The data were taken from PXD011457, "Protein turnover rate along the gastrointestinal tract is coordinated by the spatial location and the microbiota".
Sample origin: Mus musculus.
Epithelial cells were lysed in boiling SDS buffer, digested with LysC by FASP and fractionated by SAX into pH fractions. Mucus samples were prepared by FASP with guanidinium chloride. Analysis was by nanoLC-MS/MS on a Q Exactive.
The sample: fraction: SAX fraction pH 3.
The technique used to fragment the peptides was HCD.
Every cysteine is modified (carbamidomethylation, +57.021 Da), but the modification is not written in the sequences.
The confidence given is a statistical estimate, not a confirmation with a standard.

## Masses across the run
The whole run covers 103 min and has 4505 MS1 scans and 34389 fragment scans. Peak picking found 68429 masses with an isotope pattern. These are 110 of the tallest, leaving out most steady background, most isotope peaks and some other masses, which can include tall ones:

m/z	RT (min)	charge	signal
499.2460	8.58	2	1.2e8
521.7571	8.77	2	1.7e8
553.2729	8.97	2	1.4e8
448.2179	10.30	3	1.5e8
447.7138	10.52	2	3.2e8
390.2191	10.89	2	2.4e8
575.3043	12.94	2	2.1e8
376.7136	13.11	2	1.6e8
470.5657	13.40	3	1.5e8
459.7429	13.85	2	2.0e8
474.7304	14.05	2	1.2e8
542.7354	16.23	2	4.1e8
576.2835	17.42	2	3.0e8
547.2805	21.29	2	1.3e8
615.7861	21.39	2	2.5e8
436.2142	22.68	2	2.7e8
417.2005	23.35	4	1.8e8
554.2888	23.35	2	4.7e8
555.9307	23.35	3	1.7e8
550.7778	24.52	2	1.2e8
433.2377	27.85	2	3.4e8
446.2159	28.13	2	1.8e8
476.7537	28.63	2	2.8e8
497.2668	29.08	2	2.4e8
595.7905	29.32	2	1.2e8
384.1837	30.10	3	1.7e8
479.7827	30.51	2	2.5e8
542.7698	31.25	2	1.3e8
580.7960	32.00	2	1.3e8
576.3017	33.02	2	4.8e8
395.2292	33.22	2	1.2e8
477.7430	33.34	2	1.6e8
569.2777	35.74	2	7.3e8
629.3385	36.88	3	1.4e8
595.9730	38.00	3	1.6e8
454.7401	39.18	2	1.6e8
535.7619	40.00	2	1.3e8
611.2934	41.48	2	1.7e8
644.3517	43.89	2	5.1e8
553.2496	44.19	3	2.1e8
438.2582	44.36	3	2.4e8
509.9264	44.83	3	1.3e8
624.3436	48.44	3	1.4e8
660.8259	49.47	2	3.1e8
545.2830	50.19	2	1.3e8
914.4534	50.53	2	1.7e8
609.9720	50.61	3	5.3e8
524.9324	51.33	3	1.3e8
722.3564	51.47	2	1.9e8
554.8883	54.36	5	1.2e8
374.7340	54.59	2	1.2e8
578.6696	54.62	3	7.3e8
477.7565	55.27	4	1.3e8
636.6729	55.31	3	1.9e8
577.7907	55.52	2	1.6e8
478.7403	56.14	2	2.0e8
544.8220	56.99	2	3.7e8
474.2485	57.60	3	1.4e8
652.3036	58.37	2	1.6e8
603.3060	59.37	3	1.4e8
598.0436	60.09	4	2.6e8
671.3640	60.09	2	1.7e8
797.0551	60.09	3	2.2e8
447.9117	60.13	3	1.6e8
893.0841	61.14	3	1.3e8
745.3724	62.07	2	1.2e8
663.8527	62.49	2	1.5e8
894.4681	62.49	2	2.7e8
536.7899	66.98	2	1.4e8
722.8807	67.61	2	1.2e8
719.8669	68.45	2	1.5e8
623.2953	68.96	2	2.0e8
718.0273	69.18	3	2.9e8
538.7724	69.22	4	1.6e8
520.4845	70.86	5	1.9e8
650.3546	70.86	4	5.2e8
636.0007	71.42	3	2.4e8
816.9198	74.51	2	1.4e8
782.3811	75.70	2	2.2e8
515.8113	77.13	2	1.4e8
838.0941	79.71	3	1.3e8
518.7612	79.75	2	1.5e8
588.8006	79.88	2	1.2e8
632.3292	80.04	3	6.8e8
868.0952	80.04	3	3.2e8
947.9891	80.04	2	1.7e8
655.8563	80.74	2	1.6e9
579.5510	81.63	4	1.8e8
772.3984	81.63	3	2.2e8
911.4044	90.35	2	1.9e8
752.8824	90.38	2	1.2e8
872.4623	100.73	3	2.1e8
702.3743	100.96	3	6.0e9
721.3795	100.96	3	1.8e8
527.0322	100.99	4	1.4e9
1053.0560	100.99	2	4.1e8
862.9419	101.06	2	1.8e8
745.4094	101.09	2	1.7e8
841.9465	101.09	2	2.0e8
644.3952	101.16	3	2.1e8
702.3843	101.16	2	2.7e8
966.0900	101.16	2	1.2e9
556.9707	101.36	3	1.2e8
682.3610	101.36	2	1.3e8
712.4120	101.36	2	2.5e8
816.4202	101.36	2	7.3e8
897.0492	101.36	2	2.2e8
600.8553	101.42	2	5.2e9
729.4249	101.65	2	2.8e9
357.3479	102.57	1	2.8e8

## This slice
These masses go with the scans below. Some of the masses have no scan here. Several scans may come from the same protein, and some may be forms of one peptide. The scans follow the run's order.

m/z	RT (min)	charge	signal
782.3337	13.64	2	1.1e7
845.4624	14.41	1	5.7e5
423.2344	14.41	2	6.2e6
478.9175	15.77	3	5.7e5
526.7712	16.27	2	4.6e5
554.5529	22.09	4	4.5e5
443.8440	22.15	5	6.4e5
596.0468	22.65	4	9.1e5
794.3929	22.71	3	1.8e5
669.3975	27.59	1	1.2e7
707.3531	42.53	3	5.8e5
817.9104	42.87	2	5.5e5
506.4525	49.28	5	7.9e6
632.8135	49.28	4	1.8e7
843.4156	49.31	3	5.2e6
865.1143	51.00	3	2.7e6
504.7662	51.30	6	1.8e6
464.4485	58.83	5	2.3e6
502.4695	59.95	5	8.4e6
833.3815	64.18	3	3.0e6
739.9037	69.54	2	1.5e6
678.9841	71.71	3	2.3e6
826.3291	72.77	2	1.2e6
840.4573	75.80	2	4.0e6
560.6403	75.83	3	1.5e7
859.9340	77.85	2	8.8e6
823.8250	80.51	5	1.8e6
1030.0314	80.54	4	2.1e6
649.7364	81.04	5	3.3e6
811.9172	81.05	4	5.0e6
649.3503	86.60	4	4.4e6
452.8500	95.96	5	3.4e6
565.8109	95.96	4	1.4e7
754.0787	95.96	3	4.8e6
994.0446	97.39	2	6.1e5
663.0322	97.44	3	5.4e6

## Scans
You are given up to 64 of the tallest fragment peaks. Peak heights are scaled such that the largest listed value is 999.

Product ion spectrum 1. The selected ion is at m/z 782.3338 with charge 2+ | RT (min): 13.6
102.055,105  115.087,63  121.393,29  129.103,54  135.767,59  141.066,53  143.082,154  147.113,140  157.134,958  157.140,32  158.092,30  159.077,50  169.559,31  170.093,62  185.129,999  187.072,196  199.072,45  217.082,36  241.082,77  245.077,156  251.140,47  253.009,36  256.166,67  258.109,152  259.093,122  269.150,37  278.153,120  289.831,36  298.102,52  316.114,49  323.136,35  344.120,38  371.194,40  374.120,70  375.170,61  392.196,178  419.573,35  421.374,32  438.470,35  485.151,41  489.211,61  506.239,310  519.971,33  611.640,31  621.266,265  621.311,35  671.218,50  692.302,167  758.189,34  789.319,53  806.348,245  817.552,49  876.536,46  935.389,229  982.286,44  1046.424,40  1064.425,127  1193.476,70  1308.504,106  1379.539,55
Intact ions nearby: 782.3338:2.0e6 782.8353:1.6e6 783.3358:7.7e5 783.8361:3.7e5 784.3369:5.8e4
Labelled peaks:
* 102.055 = Imm-E
* 115.087 = AA-CO internal
* 129.103 = y1-H2O
* 143.082 = AA internal
* 147.113 = y1
* 157.134 = a2
* 159.077 = AD-CO internal
* 185.129 = b2
* 187.072 = AD internal
* 217.082 = DE-CO internal
* 241.082 = EE-H2O internal
* 245.077 = DE internal
* 256.166 = b3
* 258.109 = AAD internal
* 259.093 = EE internal
* 278.153 = y2
* 298.102 = ADE-H2O internal
* 316.114 = ADE internal
* 344.120 = DNN internal
* 371.194 = b4
* 374.120 = DEE internal
* 375.170 = y3-NH3
* 392.196 = y3
* 489.211 = y4-NH3
* 506.239 = y4
* 621.266 = y5
* 692.302 = y6
* 789.319 = y7-NH3
* 806.348 = y7
* 935.389 = y8
* 1046.424 = y9-H2O
* 1064.425 = y9
* 1193.476 = y10
* 1308.504 = y11
* 1379.539 = y12
Sequence: LAADEEENADNNMK (prob. 99%)

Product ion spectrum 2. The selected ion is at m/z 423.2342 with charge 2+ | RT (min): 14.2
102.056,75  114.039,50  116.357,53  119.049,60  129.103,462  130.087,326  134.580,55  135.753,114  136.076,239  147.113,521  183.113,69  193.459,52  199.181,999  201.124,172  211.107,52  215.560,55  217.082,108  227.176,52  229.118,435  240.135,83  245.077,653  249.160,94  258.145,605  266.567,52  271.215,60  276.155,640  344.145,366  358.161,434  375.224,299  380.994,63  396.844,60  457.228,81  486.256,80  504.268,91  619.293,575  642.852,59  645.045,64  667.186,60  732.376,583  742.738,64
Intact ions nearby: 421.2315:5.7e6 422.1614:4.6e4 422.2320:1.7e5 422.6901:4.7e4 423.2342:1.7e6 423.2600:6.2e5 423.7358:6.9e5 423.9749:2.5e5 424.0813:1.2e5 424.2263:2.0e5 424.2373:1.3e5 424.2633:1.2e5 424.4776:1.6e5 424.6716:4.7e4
Labelled peaks:
* 102.056 = Imm-E
* 129.103 = y1-H2O
* 130.087 = y1-NH3
* 147.113 = y1
* 199.181 = a2
* 201.124 = LD-CO internal
* 217.082 = DE-CO internal
* 227.176 = b2
* 229.118 = LD internal
* 245.077 = DE internal
* 258.145 = y2-H2O
* 276.155 = y2
* 344.145 = DEV internal
* 358.161 = LDE internal
* 375.224 = y3
* 457.228 = LDEV internal
* 486.256 = y4-H2O
* 504.268 = y4
* 619.293 = y5
* 732.376 = y6
Sequence: ILDEVEK (prob. 99%)

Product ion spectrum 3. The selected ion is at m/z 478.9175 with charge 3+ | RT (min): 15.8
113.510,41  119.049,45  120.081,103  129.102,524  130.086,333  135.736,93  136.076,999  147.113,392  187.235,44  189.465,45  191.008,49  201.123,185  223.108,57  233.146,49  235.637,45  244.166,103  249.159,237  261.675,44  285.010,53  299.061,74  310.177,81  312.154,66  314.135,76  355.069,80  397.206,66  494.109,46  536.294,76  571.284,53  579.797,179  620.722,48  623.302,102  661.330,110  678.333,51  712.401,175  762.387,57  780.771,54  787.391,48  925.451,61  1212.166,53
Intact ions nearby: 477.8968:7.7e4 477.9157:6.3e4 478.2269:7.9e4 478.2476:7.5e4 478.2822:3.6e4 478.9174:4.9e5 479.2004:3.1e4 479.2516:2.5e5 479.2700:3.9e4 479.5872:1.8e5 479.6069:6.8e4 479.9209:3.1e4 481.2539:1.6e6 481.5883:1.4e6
Labelled peaks:
* 129.102 = y1-H2O
* 130.086 = y1-NH3
* 136.076 = Imm-Y
* 147.113 = y1
* 249.159 = a2
* 310.177 = y2
* 312.154 = y5 2+
* 314.135 = PES internal
* 397.206 = y3
* 536.294 = HREL internal
* 571.284 = y9-NH3 2+
* 579.797 = y9 2+
* 623.302 = y5
* 661.330 = y10 2+
Sequence: LYHRELPESYK (prob. 99%)

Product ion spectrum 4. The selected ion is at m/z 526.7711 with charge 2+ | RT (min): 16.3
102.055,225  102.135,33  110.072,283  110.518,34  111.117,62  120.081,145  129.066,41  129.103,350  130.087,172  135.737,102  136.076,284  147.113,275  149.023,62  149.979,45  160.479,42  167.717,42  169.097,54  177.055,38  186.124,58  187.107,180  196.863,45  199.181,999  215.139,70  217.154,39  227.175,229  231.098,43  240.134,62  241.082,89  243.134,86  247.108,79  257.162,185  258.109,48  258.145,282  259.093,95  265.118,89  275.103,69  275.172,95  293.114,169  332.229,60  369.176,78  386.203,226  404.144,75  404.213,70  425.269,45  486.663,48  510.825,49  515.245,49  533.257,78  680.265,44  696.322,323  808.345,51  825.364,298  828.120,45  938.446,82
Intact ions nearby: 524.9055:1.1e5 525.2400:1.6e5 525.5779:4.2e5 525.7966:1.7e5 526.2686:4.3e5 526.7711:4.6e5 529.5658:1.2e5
Labelled peaks:
* 102.055 = Imm-E
* 129.103 = y1-H2O
* 130.087 = y1-NH3
* 136.076 = Imm-Y
* 147.113 = y1
* 199.181 = a2
* 215.139 = LE-CO internal
* 227.175 = b2
* 231.098 = EE-CO internal
* 241.082 = EE-H2O internal
* 243.134 = LE internal
* 257.162 = y2-H2O
* 258.109 = EQ internal
* 258.145 = y2-NH3
* 259.093 = EE internal
* 265.118 = EY-CO internal
* 275.103 = EY-H2O internal
* 275.172 = y2
* 293.114 = EY internal
* 386.203 = y3-H2O
* 404.213 = y3
* 515.245 = y4-H2O
* 533.257 = y4
* 696.322 = y5
* 825.364 = y6
* 938.446 = y7
Sequence: ILEYEEQK via the M+1 peak (prob. 99%)

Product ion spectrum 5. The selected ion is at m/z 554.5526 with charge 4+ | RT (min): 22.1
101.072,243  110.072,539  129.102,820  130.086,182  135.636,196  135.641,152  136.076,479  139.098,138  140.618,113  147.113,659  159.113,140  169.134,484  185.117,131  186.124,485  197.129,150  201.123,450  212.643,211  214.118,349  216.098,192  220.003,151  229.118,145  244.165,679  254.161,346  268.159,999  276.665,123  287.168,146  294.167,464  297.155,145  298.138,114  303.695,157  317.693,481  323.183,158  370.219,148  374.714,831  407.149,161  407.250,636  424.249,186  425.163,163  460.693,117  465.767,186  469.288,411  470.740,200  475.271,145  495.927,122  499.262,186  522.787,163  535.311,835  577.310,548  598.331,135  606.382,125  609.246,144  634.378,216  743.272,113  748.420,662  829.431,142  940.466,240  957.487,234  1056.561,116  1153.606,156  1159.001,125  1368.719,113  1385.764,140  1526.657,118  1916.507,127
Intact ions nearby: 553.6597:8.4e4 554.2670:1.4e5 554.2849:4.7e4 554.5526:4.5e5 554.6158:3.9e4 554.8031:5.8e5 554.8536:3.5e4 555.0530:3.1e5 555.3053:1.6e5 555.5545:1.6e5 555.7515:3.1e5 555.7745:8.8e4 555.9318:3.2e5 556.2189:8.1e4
Labelled peaks:
* 101.072 = Imm-Q
* 110.072 = Imm-H
* 129.102 = y1-H2O
* 130.086 = y1-NH3
* 147.113 = y1
* 169.134 = PV-CO internal
* 186.124 = GK internal
* 197.129 = PV internal
* 201.123 = VT internal
* 214.118 = VN internal
* 216.098 = TN internal
* 268.159 = b4 2+
* 294.167 = b2
* 317.693 = b5 2+
* 323.183 = HGK internal
* 374.714 = b6 2+
* 407.250 = b3
* 424.249 = b7 2+
* 465.767 = b8-H2O 2+
* 469.288 = y4
* 470.740 = y8-NH3 2+
* 522.787 = b9-H2O 2+
* 535.311 = b4
* 577.310 = y10 2+
* 606.382 = a5
* 634.378 = b5
* 748.420 = b6
* 829.431 = y7
* 940.466 = y8-NH3
* 957.487 = y8
* 1056.561 = y9
* 1153.606 = y10
Sequence: RHLQVNVTNPVQCSLHGKK (prob. 99%)

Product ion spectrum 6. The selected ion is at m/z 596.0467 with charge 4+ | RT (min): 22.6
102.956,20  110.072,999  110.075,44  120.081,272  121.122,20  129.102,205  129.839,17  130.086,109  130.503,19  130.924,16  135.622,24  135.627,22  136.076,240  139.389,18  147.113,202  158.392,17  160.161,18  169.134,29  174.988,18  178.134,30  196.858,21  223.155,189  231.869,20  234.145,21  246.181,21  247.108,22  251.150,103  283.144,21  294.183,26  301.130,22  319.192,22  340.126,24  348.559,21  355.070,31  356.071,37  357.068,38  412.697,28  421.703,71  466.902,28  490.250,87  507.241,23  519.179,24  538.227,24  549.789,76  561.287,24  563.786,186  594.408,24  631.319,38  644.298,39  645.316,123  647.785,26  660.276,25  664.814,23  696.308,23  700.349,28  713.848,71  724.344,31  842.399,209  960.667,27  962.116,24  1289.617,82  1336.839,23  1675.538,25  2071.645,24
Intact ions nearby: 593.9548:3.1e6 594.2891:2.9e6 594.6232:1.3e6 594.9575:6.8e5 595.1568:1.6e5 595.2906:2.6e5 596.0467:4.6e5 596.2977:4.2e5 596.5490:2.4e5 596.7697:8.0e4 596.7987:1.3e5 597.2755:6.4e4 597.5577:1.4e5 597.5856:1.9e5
Labelled peaks:
* 110.072 = Imm-H
* 120.081 = Imm-F
* 129.102 = y1-H2O
* 130.086 = y1-NH3
* 136.076 = Imm-Y
* 147.113 = y1
* 223.155 = a2
* 234.145 = y2
* 251.150 = b2
* 301.130 = YH internal
* 340.126 = HSD internal
* 412.697 = y8-H2O 2+
* 421.703 = y8 2+
* 490.250 = b8 2+
* 507.241 = y5
* 538.227 = PTHSD internal
* 563.786 = b9 2+
* 644.298 = y6
* 645.316 = b10 2+
* 713.848 = b11 2+
* 842.399 = y8
* 1289.617 = b10
Sequence: HIVERNTEFYHIPTHSDASK (prob. 99%)

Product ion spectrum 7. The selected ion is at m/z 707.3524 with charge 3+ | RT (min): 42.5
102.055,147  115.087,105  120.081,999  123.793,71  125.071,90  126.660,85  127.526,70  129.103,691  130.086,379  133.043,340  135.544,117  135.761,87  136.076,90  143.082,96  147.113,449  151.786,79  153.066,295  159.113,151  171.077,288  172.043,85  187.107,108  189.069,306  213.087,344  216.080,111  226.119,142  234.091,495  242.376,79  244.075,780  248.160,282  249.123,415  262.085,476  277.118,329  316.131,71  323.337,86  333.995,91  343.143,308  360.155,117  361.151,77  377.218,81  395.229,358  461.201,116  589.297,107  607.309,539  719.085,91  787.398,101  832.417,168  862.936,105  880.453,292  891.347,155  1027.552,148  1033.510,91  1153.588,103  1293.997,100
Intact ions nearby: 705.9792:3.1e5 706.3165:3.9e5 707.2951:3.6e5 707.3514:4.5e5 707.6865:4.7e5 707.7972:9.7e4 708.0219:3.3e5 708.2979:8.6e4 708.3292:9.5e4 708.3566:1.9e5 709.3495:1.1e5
Labelled peaks:
* 102.055 = Imm-E
* 120.081 = Imm-F
* 129.103 = y1-H2O
* 130.086 = y1-NH3
* 133.043 = a1
* 147.113 = y1
* 159.113 = VS-CO internal
* 187.107 = VS internal
* 213.087 = PD internal
* 226.119 = QP internal
* 234.091 = a2
* 244.075 = b2-H2O
* 248.160 = y2
* 249.123 = FT internal
* 262.085 = b2
* 343.143 = b3-H2O
* 360.155 = PDF internal
* 361.151 = b3
* 377.218 = y3-H2O
* 395.229 = y3
* 461.201 = PDFT internal
* 589.297 = y5-H2O
* 607.309 = y5
* 787.398 = y13 2+
* 832.417 = y7
* 880.453 = y15 2+
Sequence: CTVSVETRLNQPQPDFTK (prob. 90%)

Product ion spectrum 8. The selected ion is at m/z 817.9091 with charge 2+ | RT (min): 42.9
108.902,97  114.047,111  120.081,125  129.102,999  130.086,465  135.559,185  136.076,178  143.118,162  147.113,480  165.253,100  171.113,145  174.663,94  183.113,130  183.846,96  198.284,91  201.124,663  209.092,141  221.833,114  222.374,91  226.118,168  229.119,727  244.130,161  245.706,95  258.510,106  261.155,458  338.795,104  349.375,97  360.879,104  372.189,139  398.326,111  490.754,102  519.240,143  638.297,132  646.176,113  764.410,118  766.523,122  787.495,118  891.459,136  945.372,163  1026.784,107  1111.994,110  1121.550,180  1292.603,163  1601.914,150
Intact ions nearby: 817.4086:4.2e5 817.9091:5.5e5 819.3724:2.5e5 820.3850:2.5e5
Labelled peaks:
* 129.102 = y1-H2O
* 130.086 = y1-NH3
* 143.118 = IG-CO internal
* 147.113 = y1
* 171.113 = IG internal
* 201.124 = a2
* 229.119 = b2
* 244.130 = y2-NH3
* 261.155 = y2
* 372.189 = y3-H2O
* 519.240 = y4
* 638.297 = y11-NH3 2+
* 891.459 = y7
* 1121.550 = y9
* 1292.603 = y11
Sequence: LDIGNTEMKLEENK via the M+1 peak (prob. 99%)

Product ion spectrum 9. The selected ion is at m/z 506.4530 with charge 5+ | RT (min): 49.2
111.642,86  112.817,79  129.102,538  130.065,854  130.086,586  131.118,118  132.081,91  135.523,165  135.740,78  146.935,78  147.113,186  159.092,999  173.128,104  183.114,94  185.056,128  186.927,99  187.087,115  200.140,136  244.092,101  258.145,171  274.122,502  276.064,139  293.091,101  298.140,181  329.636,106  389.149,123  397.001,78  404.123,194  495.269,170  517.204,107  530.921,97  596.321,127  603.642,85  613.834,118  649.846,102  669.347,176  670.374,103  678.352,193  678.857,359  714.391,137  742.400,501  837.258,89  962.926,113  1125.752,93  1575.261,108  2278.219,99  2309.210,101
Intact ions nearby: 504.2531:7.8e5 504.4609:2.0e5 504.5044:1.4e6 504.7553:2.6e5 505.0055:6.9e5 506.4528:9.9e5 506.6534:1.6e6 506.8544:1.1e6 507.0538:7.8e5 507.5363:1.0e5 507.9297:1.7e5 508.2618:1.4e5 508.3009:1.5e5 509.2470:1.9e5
Labelled peaks:
* 129.102 = y1-H2O
* 130.086 = y1-NH3
* 147.113 = y1
* 159.092 = Imm-W
* 258.145 = y2-H2O
* 274.122 = b2
* 389.149 = b3
* 404.123 = CDQ internal
* 495.269 = y13 3+
* 517.204 = b4
* 613.834 = y10 2+
* 670.374 = y11 2+
* 742.400 = y13 2+
Sequence: ICDQWDNLGSLTHSRREALEK (prob. 90%)

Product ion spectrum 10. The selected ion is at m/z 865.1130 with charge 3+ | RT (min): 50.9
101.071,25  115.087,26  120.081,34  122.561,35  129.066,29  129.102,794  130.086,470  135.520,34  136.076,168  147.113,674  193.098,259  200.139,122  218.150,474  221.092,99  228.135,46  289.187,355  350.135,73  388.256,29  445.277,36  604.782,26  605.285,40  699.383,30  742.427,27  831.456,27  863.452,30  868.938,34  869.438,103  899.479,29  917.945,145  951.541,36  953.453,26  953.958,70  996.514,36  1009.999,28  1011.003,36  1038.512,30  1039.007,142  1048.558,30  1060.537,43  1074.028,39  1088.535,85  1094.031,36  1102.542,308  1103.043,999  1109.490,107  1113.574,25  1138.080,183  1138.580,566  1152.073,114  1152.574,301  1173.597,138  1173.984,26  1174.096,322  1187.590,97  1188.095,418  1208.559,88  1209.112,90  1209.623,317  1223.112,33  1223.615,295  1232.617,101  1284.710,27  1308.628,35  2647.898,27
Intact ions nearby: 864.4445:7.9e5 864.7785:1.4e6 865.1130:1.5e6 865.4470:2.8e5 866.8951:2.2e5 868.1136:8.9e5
Labelled peaks:
* 101.071 = Imm-Q
* 129.102 = y1-H2O
* 130.086 = y1-NH3
* 136.076 = Imm-Y
* 147.113 = y1
* 193.098 = a2
* 200.139 = y2-H2O
* 218.150 = y2
* 221.092 = b2
* 228.135 = VGA internal
* 289.187 = y3
* 350.135 = b3
* 388.256 = y4
* 445.277 = y5
* 604.782 = b10 2+
* 605.285 = b10 2+ iso1
* 917.945 = b16 2+
* 953.453 = b17 2+
* 953.958 = b17 2+ iso1
* 1009.999 = b18 2+
* 1038.512 = b19 2+
* 1039.007 = b19 2+ iso1
* 1048.558 = y21-NH3 2+
* 1074.028 = b20 2+
* 1094.031 = b21-NH3 2+
* 1102.542 = b21 2+
* 1103.043 = b21 2+ iso1
* 1109.490 = b9
* 1152.073 = b22 2+
* 1152.574 = b22 2+ iso1
* 1187.590 = b23 2+
* 1188.095 = b23 2+ iso1
* 1208.559 = b10
* 1223.112 = b24 2+
* 1223.615 = b24 2+ iso1
* 1284.710 = y14
Sequence: GYEEPDRYVVVGAQRDALGAGVAAK via the M+2 peak (prob. 99%)

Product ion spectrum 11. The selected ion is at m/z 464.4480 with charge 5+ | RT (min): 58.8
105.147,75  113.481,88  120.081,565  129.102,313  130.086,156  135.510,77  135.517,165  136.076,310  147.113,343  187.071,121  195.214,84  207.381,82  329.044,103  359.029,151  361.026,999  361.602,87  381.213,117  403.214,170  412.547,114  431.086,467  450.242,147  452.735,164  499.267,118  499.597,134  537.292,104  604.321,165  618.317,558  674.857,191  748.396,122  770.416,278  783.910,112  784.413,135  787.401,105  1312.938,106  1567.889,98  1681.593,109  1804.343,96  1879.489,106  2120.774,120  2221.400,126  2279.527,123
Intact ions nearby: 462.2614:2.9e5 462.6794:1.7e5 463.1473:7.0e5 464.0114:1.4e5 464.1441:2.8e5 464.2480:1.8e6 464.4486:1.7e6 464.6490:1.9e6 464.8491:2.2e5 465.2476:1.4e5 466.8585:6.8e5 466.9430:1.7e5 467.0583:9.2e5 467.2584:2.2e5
Labelled peaks:
* 120.081 = Imm-F
* 129.102 = y1-H2O
* 130.086 = y1-NH3
* 136.076 = Imm-Y
* 147.113 = y1
* 187.071 = AD internal
* 381.213 = y3
* 412.547 = b10 3+
* 450.242 = b11 3+
* 452.735 = b7 2+
* 499.267 = b12 3+
* 499.597 = b12 3+ iso1
* 618.317 = b10 2+
* 674.857 = b11 2+
* 748.396 = b12 2+
* 783.910 = b13 2+
* 784.413 = b13 2+ iso1
Sequence: GRELYERPPHLFAIADAAYK via the M+1 peak (prob. 90%)

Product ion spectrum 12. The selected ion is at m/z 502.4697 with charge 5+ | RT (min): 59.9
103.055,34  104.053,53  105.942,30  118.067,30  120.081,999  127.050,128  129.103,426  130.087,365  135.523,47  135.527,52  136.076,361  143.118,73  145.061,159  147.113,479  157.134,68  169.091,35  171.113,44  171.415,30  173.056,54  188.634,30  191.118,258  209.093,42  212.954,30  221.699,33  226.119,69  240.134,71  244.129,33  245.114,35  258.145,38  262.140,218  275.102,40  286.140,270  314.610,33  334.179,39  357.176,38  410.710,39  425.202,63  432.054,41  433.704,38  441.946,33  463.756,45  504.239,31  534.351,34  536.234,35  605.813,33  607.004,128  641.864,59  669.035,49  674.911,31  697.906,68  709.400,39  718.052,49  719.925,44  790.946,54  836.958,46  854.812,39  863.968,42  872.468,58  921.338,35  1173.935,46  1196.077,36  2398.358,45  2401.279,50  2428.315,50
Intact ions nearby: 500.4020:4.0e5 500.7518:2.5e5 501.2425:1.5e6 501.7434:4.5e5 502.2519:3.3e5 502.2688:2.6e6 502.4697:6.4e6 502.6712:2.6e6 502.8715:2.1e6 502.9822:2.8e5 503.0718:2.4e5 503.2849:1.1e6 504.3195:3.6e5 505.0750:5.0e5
Labelled peaks:
* 120.081 = Imm-F
* 129.103 = y1-H2O
* 130.087 = y1-NH3
* 136.076 = Imm-Y
* 143.118 = GL-CO internal
* 145.061 = a2
* 147.113 = y1
* 171.113 = GL internal
* 173.056 = b2
* 244.129 = y2-H2O
* 245.114 = y2-NH3
* 258.145 = a3
* 262.140 = y2
* 286.140 = b3
* 357.176 = b4
* 425.202 = y3
* 536.234 = y4-H2O
* 607.004 = y14 3+
Sequence: DGLAFNALIHRHRPELIEYDK via the M+1 peak (prob. 90%)

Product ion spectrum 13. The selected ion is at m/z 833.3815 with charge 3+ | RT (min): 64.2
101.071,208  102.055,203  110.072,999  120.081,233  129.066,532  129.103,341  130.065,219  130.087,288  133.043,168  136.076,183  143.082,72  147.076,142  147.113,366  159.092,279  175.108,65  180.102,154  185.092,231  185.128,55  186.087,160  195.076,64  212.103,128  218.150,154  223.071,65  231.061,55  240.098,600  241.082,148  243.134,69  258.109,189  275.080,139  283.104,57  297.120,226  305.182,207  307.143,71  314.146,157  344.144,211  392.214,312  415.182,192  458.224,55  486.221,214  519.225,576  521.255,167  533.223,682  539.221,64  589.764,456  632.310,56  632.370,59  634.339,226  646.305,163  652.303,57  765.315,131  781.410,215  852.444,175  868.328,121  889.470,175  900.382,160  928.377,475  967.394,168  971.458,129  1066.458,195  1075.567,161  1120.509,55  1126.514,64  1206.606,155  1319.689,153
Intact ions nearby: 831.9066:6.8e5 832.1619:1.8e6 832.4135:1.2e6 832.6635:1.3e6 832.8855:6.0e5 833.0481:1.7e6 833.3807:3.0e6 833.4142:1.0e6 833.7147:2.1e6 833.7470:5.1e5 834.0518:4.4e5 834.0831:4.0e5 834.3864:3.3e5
Labelled peaks:
* 101.071 = Imm-Q
* 102.055 = a1
* 120.081 = Imm-F
* 129.103 = y1-H2O
* 130.087 = y1-NH3
* 133.043 = Imm-C(cam)
* 147.113 = y1
* 159.092 = Imm-W
* 218.150 = y2
* 240.098 = b2-H2O
* 241.082 = b2-NH3
* 258.109 = b2
* 297.120 = b3-H2O
* 305.182 = y3
* 314.146 = QGQ internal
* 392.214 = y4
* 521.255 = y5
* 539.221 = b5-H2O
* 634.339 = y6
* 652.303 = b6-H2O
* 781.410 = y7
* 852.444 = y8
* 1120.509 = y19 2+
* 1126.514 = y10
Sequence: EQGQNLARQWCNCAFLESSAK via the M+1 peak (prob. 70%) or EQGQNLARQ(deam)WCNCAFLESSAK (prob. 15%) or EQGQNLARQWCN(deam)CAFLESSAK (prob. 5%)

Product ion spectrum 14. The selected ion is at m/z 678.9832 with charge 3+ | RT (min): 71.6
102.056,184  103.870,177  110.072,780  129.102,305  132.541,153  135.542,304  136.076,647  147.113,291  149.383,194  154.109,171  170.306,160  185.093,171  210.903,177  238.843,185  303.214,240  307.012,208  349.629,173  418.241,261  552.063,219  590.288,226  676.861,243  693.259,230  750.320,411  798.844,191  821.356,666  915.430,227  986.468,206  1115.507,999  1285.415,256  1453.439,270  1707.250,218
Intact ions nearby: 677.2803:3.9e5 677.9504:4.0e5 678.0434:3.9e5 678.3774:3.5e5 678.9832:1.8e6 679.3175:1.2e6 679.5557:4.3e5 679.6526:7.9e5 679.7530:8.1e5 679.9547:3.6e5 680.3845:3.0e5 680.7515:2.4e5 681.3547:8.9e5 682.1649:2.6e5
Labelled peaks:
* 102.056 = Imm-E
* 129.102 = y1-H2O
* 136.076 = Imm-Y
* 147.113 = y1
* 303.214 = y2
* 418.241 = y3
* 590.288 = y5
* 750.320 = y6
* 821.356 = y7
* 915.430 = b7
* 986.468 = b8
* 1115.507 = b9
Sequence: GDYFRYLAEVACGDDRK (prob. 99%)

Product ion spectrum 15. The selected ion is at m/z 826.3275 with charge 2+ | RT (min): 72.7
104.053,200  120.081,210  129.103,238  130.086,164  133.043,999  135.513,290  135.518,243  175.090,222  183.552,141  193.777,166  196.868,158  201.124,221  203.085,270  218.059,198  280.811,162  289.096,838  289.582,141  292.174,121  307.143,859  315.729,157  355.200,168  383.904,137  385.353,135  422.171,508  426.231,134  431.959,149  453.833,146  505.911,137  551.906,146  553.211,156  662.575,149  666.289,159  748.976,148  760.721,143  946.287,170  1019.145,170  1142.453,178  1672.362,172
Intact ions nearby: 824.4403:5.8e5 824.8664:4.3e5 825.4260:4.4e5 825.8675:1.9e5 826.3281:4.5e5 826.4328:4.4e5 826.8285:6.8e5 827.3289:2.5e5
Labelled peaks: none made
Sequence: not identified

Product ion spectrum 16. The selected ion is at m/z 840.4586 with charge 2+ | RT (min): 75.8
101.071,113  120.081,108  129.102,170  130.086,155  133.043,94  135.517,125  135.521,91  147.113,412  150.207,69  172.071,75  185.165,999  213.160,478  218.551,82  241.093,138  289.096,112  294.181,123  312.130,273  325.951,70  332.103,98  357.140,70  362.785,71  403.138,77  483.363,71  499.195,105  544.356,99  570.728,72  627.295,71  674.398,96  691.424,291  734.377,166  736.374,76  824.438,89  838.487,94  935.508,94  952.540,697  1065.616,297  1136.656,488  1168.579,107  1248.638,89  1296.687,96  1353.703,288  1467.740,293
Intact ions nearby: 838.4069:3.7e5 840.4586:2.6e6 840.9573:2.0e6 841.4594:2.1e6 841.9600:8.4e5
Labelled peaks:
* 101.071 = Imm-Q
* 120.081 = Imm-F
* 129.102 = y1-H2O
* 130.086 = y1-NH3
* 133.043 = Imm-C(cam)
* 147.113 = y1
* 172.071 = NG internal
* 185.165 = a2
* 213.160 = b2
* 289.096 = GCA internal
* 332.103 = NGC internal
* 403.138 = NGCA internal
* 544.356 = y4
* 674.398 = y5-NH3
* 691.424 = y5
* 734.377 = y12 2+
* 838.487 = y6
* 935.508 = y7-NH3
* 952.540 = y7
* 1065.616 = y8
* 1136.656 = y9
* 1296.687 = y10
* 1353.703 = y11
* 1467.740 = y12
Sequence: LVNGCALNFFRQIK (prob. 99%)

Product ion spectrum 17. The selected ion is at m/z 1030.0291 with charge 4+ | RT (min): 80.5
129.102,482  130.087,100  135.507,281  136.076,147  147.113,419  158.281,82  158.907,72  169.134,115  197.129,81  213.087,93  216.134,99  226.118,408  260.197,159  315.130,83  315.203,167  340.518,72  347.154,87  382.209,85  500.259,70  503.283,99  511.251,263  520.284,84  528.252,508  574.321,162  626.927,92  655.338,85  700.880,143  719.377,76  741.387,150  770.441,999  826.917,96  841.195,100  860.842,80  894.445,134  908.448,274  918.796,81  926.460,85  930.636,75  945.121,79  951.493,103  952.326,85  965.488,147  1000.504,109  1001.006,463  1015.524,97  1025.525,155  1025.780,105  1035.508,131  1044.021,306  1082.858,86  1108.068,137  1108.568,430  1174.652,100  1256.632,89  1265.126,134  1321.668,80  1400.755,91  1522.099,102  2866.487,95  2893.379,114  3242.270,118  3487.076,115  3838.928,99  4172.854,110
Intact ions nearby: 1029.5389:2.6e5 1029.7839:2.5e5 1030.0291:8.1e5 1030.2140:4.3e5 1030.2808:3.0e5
Labelled peaks:
* 129.102 = y1-H2O
* 130.087 = y1-NH3
* 136.076 = Imm-Y
* 147.113 = y1
* 169.134 = VP-CO internal
* 197.129 = VP internal
* 213.087 = PD internal
* 216.134 = SK internal
* 260.197 = y2
* 315.130 = ANE internal
* 347.154 = TSGT internal
* 382.209 = PVAN internal
* 500.259 = a5
* 503.283 = y4
* 511.251 = PVANE internal
* 528.252 = b5
* 574.321 = y5
* 741.387 = b13 2+
* 770.441 = y7
* 826.917 = b15 2+
* 894.445 = y17-NH3 2+
* 908.448 = b16 2+
* 918.796 = b25 3+
* 1000.504 = b18 2+
* 1001.006 = b18 2+ iso1
* 1015.524 = y19 2+
* 1025.525 = prec-NH3 4+
* 1025.780 = prec-NH3 4+ iso1
* 1035.508 = b19-NH3 2+
* 1044.021 = b19 2+
* 1108.068 = b20 2+
* 1108.568 = b20 2+ iso1
* 1174.652 = y11
* 3838.928 = b36-H2O
Sequence: GQRADLGLQRAWEGNYLASKPDTPQ(deam)TSGTFVPVANELK via the M+1 peak (prob. 50%) or GQRADLGLQRAWEGNYLASKPDTPQTSGTFVPVANELK via the M+2 peak (prob. 35%)
A deamidated peptide is hard to tell from a heavier isotope of the unmodified one.

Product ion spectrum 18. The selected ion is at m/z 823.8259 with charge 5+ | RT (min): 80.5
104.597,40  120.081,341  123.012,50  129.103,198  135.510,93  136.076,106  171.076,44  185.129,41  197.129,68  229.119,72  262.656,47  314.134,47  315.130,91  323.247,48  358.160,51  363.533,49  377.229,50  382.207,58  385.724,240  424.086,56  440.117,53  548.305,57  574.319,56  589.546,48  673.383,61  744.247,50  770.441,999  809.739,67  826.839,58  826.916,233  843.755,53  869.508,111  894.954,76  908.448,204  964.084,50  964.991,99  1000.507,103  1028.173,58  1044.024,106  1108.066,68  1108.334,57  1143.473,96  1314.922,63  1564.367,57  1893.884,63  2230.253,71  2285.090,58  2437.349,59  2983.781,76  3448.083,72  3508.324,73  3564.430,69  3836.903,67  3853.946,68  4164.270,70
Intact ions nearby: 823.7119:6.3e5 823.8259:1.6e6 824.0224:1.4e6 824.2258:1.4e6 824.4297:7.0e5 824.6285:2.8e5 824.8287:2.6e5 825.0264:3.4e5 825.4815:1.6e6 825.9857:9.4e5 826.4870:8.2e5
Labelled peaks:
* 120.081 = Imm-F
* 129.103 = y1-H2O
* 136.076 = Imm-Y
* 185.129 = LA internal
* 197.129 = VP internal
* 229.119 = DL internal
* 314.134 = PDT internal
* 315.130 = ANE internal
* 382.207 = PVAN internal
* 385.724 = y7 2+
* 548.305 = b10 2+
* 574.319 = y5
* 673.383 = y6
* 770.441 = y7
* 809.739 = b22 3+
* 826.916 = b15 2+
* 869.508 = y8
* 908.448 = b16 2+
* 964.991 = b17 2+
* 1000.507 = b18 2+
* 1044.024 = b19 2+
* 1108.066 = b20 2+
Sequence: GQRADLGLQRAWEGNYLASKPDTPQTSGTFVPVANELK (prob. 90%)

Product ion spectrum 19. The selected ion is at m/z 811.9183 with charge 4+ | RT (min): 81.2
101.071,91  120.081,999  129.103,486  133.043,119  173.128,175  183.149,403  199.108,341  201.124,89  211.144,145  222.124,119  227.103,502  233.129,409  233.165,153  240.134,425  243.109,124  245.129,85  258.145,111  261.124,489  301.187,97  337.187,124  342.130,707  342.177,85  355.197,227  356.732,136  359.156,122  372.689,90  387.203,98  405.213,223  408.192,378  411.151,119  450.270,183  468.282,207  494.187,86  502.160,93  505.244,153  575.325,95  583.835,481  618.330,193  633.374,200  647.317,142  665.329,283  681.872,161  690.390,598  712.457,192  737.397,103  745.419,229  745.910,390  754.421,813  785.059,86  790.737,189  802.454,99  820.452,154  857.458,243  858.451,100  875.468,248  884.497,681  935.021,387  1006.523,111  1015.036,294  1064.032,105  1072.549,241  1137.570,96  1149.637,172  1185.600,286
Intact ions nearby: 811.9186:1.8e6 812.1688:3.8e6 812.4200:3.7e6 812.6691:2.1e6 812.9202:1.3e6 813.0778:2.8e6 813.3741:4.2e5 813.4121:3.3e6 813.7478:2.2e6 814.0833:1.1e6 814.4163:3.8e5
Labelled peaks:
* 101.071 = Imm-Q
* 120.081 = Imm-F
* 129.103 = y1-H2O
* 133.043 = Imm-C(cam)
* 183.149 = PI-CO internal
* 199.108 = PE-CO internal
* 211.144 = PI internal
* 227.103 = PE internal
* 233.129 = PY-CO internal
* 240.134 = b2-H2O
* 243.109 = QN internal
* 245.129 = FP internal
* 258.145 = b2
* 261.124 = PY internal
* 301.187 = y3
* 337.187 = b3-H2O
* 342.130 = PED internal
* 342.177 = QNV internal
* 355.197 = b3
* 356.732 = y6 2+
* 372.689 = b6-H2O 2+
* 408.192 = PYF internal
* 502.160 = PEDC internal
* 505.244 = PYFP internal
* 575.325 = y10-NH3 2+
* 583.835 = y10 2+
* 618.330 = PYFPI internal
* 633.374 = y11 2+
* 647.317 = b5-H2O
* 665.329 = b5
* 681.872 = y12-NH3 2+
* 690.390 = y12 2+
* 712.457 = y6
* 745.419 = y13-H2O 2+
* 745.910 = y13-NH3 2+
* 754.421 = y13 2+
* 790.737 = y20 3+
* 802.454 = y14-NH3 2+
* 857.458 = b7-H2O
* 875.468 = b7
* 884.497 = y15 2+
* 935.021 = y16 2+
* 1006.523 = y17-NH3 2+
* 1015.036 = y17 2+
* 1064.032 = y18-NH3 2+
* 1072.549 = y18 2+
* 1149.637 = y10-NH3
* 1185.600 = y20 2+
Sequence: EKPYFPIPEDCTFIQNVPLEDRVRGPK (prob. 99%)

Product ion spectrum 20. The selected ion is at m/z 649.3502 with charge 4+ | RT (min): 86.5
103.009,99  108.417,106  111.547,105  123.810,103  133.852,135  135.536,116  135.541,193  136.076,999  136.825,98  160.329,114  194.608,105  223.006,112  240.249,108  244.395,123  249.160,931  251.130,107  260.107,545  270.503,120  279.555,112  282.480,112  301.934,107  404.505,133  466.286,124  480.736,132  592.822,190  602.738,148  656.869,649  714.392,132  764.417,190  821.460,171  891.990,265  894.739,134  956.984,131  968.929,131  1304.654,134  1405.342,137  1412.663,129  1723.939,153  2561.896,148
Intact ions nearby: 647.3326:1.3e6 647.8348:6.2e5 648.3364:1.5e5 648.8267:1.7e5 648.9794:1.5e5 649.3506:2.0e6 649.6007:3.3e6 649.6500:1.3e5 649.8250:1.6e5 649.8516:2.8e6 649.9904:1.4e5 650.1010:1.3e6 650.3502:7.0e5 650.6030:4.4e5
Labelled peaks:
* 136.076 = Imm-Y
* 249.160 = a2
* 656.869 = y11 2+
* 764.417 = y13 2+
* 891.990 = y16 2+
Sequence: YIMQYIAAITNPSQRAEIERVK (prob. 60%)

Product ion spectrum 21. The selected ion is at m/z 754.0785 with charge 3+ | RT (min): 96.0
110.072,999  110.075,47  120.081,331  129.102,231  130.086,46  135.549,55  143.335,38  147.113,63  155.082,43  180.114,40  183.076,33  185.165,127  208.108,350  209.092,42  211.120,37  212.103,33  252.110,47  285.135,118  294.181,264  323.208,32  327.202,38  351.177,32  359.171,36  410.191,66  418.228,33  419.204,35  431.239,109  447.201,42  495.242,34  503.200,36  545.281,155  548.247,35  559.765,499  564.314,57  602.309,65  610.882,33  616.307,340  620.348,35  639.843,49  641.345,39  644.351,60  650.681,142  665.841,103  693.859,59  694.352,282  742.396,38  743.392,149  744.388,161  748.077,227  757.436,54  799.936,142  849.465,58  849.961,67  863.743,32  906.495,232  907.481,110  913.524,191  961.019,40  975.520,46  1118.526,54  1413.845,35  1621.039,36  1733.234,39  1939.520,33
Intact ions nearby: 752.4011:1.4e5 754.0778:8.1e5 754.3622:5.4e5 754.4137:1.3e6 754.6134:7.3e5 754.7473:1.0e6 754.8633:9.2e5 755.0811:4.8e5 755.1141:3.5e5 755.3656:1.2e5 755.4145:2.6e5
Labelled peaks:
* 110.072 = Imm-H
* 120.081 = Imm-F
* 129.102 = y1-H2O
* 130.086 = y1-NH3
* 147.113 = y1
* 208.108 = b2-H2O
* 209.092 = b2-NH3
* 252.110 = NH internal
* 285.135 = HF internal
* 294.181 = y2
* 327.202 = LVN internal
* 351.177 = VNH internal
* 410.191 = b7-NH3 2+
* 431.239 = y3
* 447.201 = b4-NH3
* 495.242 = b9-NH3 2+
* 545.281 = y4
* 559.765 = b10-NH3 2+
* 616.307 = b11-NH3 2+
* 644.351 = y5
* 665.841 = b12-NH3 2+
* 693.859 = b13-H2O 2+
* 694.352 = b13-NH3 2+
* 743.392 = b14-H2O 2+
* 748.077 = prec-H2O 3+
* 757.436 = y6
* 799.936 = b15-H2O 2+
* 849.465 = b16-H2O 2+
* 849.961 = b16-NH3 2+
* 906.495 = b17-H2O 2+
* 913.524 = y8
* 975.520 = b18-NH3 2+
* 1118.526 = b10-NH3
Sequence: QPTHESRIGELVGVLVNHFK (prob. 90%)

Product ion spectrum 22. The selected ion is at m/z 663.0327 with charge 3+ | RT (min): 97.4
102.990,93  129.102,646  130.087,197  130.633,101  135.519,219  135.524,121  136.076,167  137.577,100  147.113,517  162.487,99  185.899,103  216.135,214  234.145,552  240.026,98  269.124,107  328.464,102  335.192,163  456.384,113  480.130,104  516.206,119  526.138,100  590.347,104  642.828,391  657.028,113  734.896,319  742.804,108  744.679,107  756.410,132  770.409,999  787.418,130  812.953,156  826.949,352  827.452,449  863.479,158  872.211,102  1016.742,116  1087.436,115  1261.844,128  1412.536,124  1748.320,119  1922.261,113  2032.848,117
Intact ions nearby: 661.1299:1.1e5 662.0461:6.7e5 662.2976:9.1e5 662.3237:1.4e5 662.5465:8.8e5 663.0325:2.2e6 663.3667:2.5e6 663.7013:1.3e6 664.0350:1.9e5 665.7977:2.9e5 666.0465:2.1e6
Labelled peaks:
* 129.102 = y1-H2O
* 130.087 = y1-NH3
* 147.113 = y1
* 216.135 = y2-H2O
* 234.145 = y2
* 269.124 = b2-NH3
* 335.192 = y3
* 516.206 = b4
* 590.347 = y6
* 642.828 = b11 2+
* 657.028 = prec-H2O 3+
* 734.896 = b13 2+
* 770.409 = b14 2+
* 826.949 = b15 2+
* 827.452 = b15 2+ iso1
Sequence: ERDDILRSLGEIAALTSK (prob. 90%)

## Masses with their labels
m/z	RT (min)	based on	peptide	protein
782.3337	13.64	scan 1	LAADEEENADNNMK	Tfrc
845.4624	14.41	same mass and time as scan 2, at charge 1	ILDEVEK	Dennd2d (or a close relative)
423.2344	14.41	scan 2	ILDEVEK	Dennd2d (or a close relative)
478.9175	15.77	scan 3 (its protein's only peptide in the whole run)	LYHRELPESYK	Nudt6 (rests on one peptide)
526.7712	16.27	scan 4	ILEYEEQK via the M+1 peak	Dennd2d
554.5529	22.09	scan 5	RHLQVNVTNPVQCSLHGKK	Myo1d
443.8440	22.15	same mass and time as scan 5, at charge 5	RHLQVNVTNPVQCSLHGKK	Myo1d
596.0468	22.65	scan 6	HIVERNTEFYHIPTHSDASK	Pdlim5
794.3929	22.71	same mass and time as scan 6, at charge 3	HIVERNTEFYHIPTHSDASK	Pdlim5
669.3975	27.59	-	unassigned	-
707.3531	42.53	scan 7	CTVSVETRLNQPQPDFTK	Myo1d
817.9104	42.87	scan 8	LDIGNTEMKLEENK via the M+1 peak	Bcap31
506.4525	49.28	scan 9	ICDQWDNLGSLTHSRREALEK	Actn4
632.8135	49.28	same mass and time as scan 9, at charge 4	ICDQWDNLGSLTHSRREALEK	Actn4
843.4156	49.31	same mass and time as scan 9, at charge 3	ICDQWDNLGSLTHSRREALEK	Actn4
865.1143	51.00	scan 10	GYEEPDRYVVVGAQRDALGAGVAAK via the M+2 peak	Tfrc
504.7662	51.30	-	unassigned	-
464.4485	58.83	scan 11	GRELYERPPHLFAIADAAYK via the M+1 peak	Myo1d
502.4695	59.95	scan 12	DGLAFNALIHRHRPELIEYDK via the M+1 peak	Actn4
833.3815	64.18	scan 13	EQGQNLARQWCNCAFLESSAK via the M+1 peak (modification uncertain)	Rap1a
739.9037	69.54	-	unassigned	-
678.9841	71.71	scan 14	GDYFRYLAEVACGDDRK	Ywhaq
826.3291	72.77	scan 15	unassigned	-
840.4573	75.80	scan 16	LVNGCALNFFRQIK	Ndufa8
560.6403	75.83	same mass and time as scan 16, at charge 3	LVNGCALNFFRQIK	Ndufa8
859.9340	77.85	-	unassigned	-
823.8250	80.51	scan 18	GQRADLGLQRAWEGNYLASKPDTPQTSGTFVPVANELK	Myo1d
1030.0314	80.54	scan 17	GQRADLGLQRAWEGNYLASKPDTPQ(deam)TSGTFVPVANELK via the M+1 peak (uncertain)	Myo1d
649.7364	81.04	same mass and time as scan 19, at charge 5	EKPYFPIPEDCTFIQNVPLEDRVRGPK	Hnrnpu
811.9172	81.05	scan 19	EKPYFPIPEDCTFIQNVPLEDRVRGPK	Hnrnpu
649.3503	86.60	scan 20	YIMQYIAAITNPSQRAEIERVK (uncertain)	Myo1d, if the peptide is right
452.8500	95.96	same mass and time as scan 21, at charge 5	QPTHESRIGELVGVLVNHFK	Myo1d
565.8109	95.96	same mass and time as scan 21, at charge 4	QPTHESRIGELVGVLVNHFK	Myo1d
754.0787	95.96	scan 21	QPTHESRIGELVGVLVNHFK	Myo1d
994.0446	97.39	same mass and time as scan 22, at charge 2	ERDDILRSLGEIAALTSK	Vcl
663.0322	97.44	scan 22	ERDDILRSLGEIAALTSK	Vcl

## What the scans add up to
- Scans 1 and 10: 2 peptides of Transferrin receptor protein 1 (Tfrc, Q62351). These scans cover residues 40-53 and 397-421 of its 763 residues.
- Scans 2 and 4: 2 peptides of DENN domain-containing protein 2D (Dennd2d, Q91VV4). These scans cover residues 169-175 and 453-460 of its 469 residues. 1 of the peptides could also come from a close relative.
- Scans 5, 7, 11, 17, 18 and 21: 5 peptides of Unconventional myosin-Id (Myo1d, Q5SYD0). These scans cover residues 68-87, 812-849, 935-954 and 958-994 of its 1006 residues. Scan 20 may belong here too.
- Scans 9 and 12: 2 peptides of Alpha-actinin-4 (Actn4, P57780). These scans cover residues 195-215 and 499-519 of its 912 residues.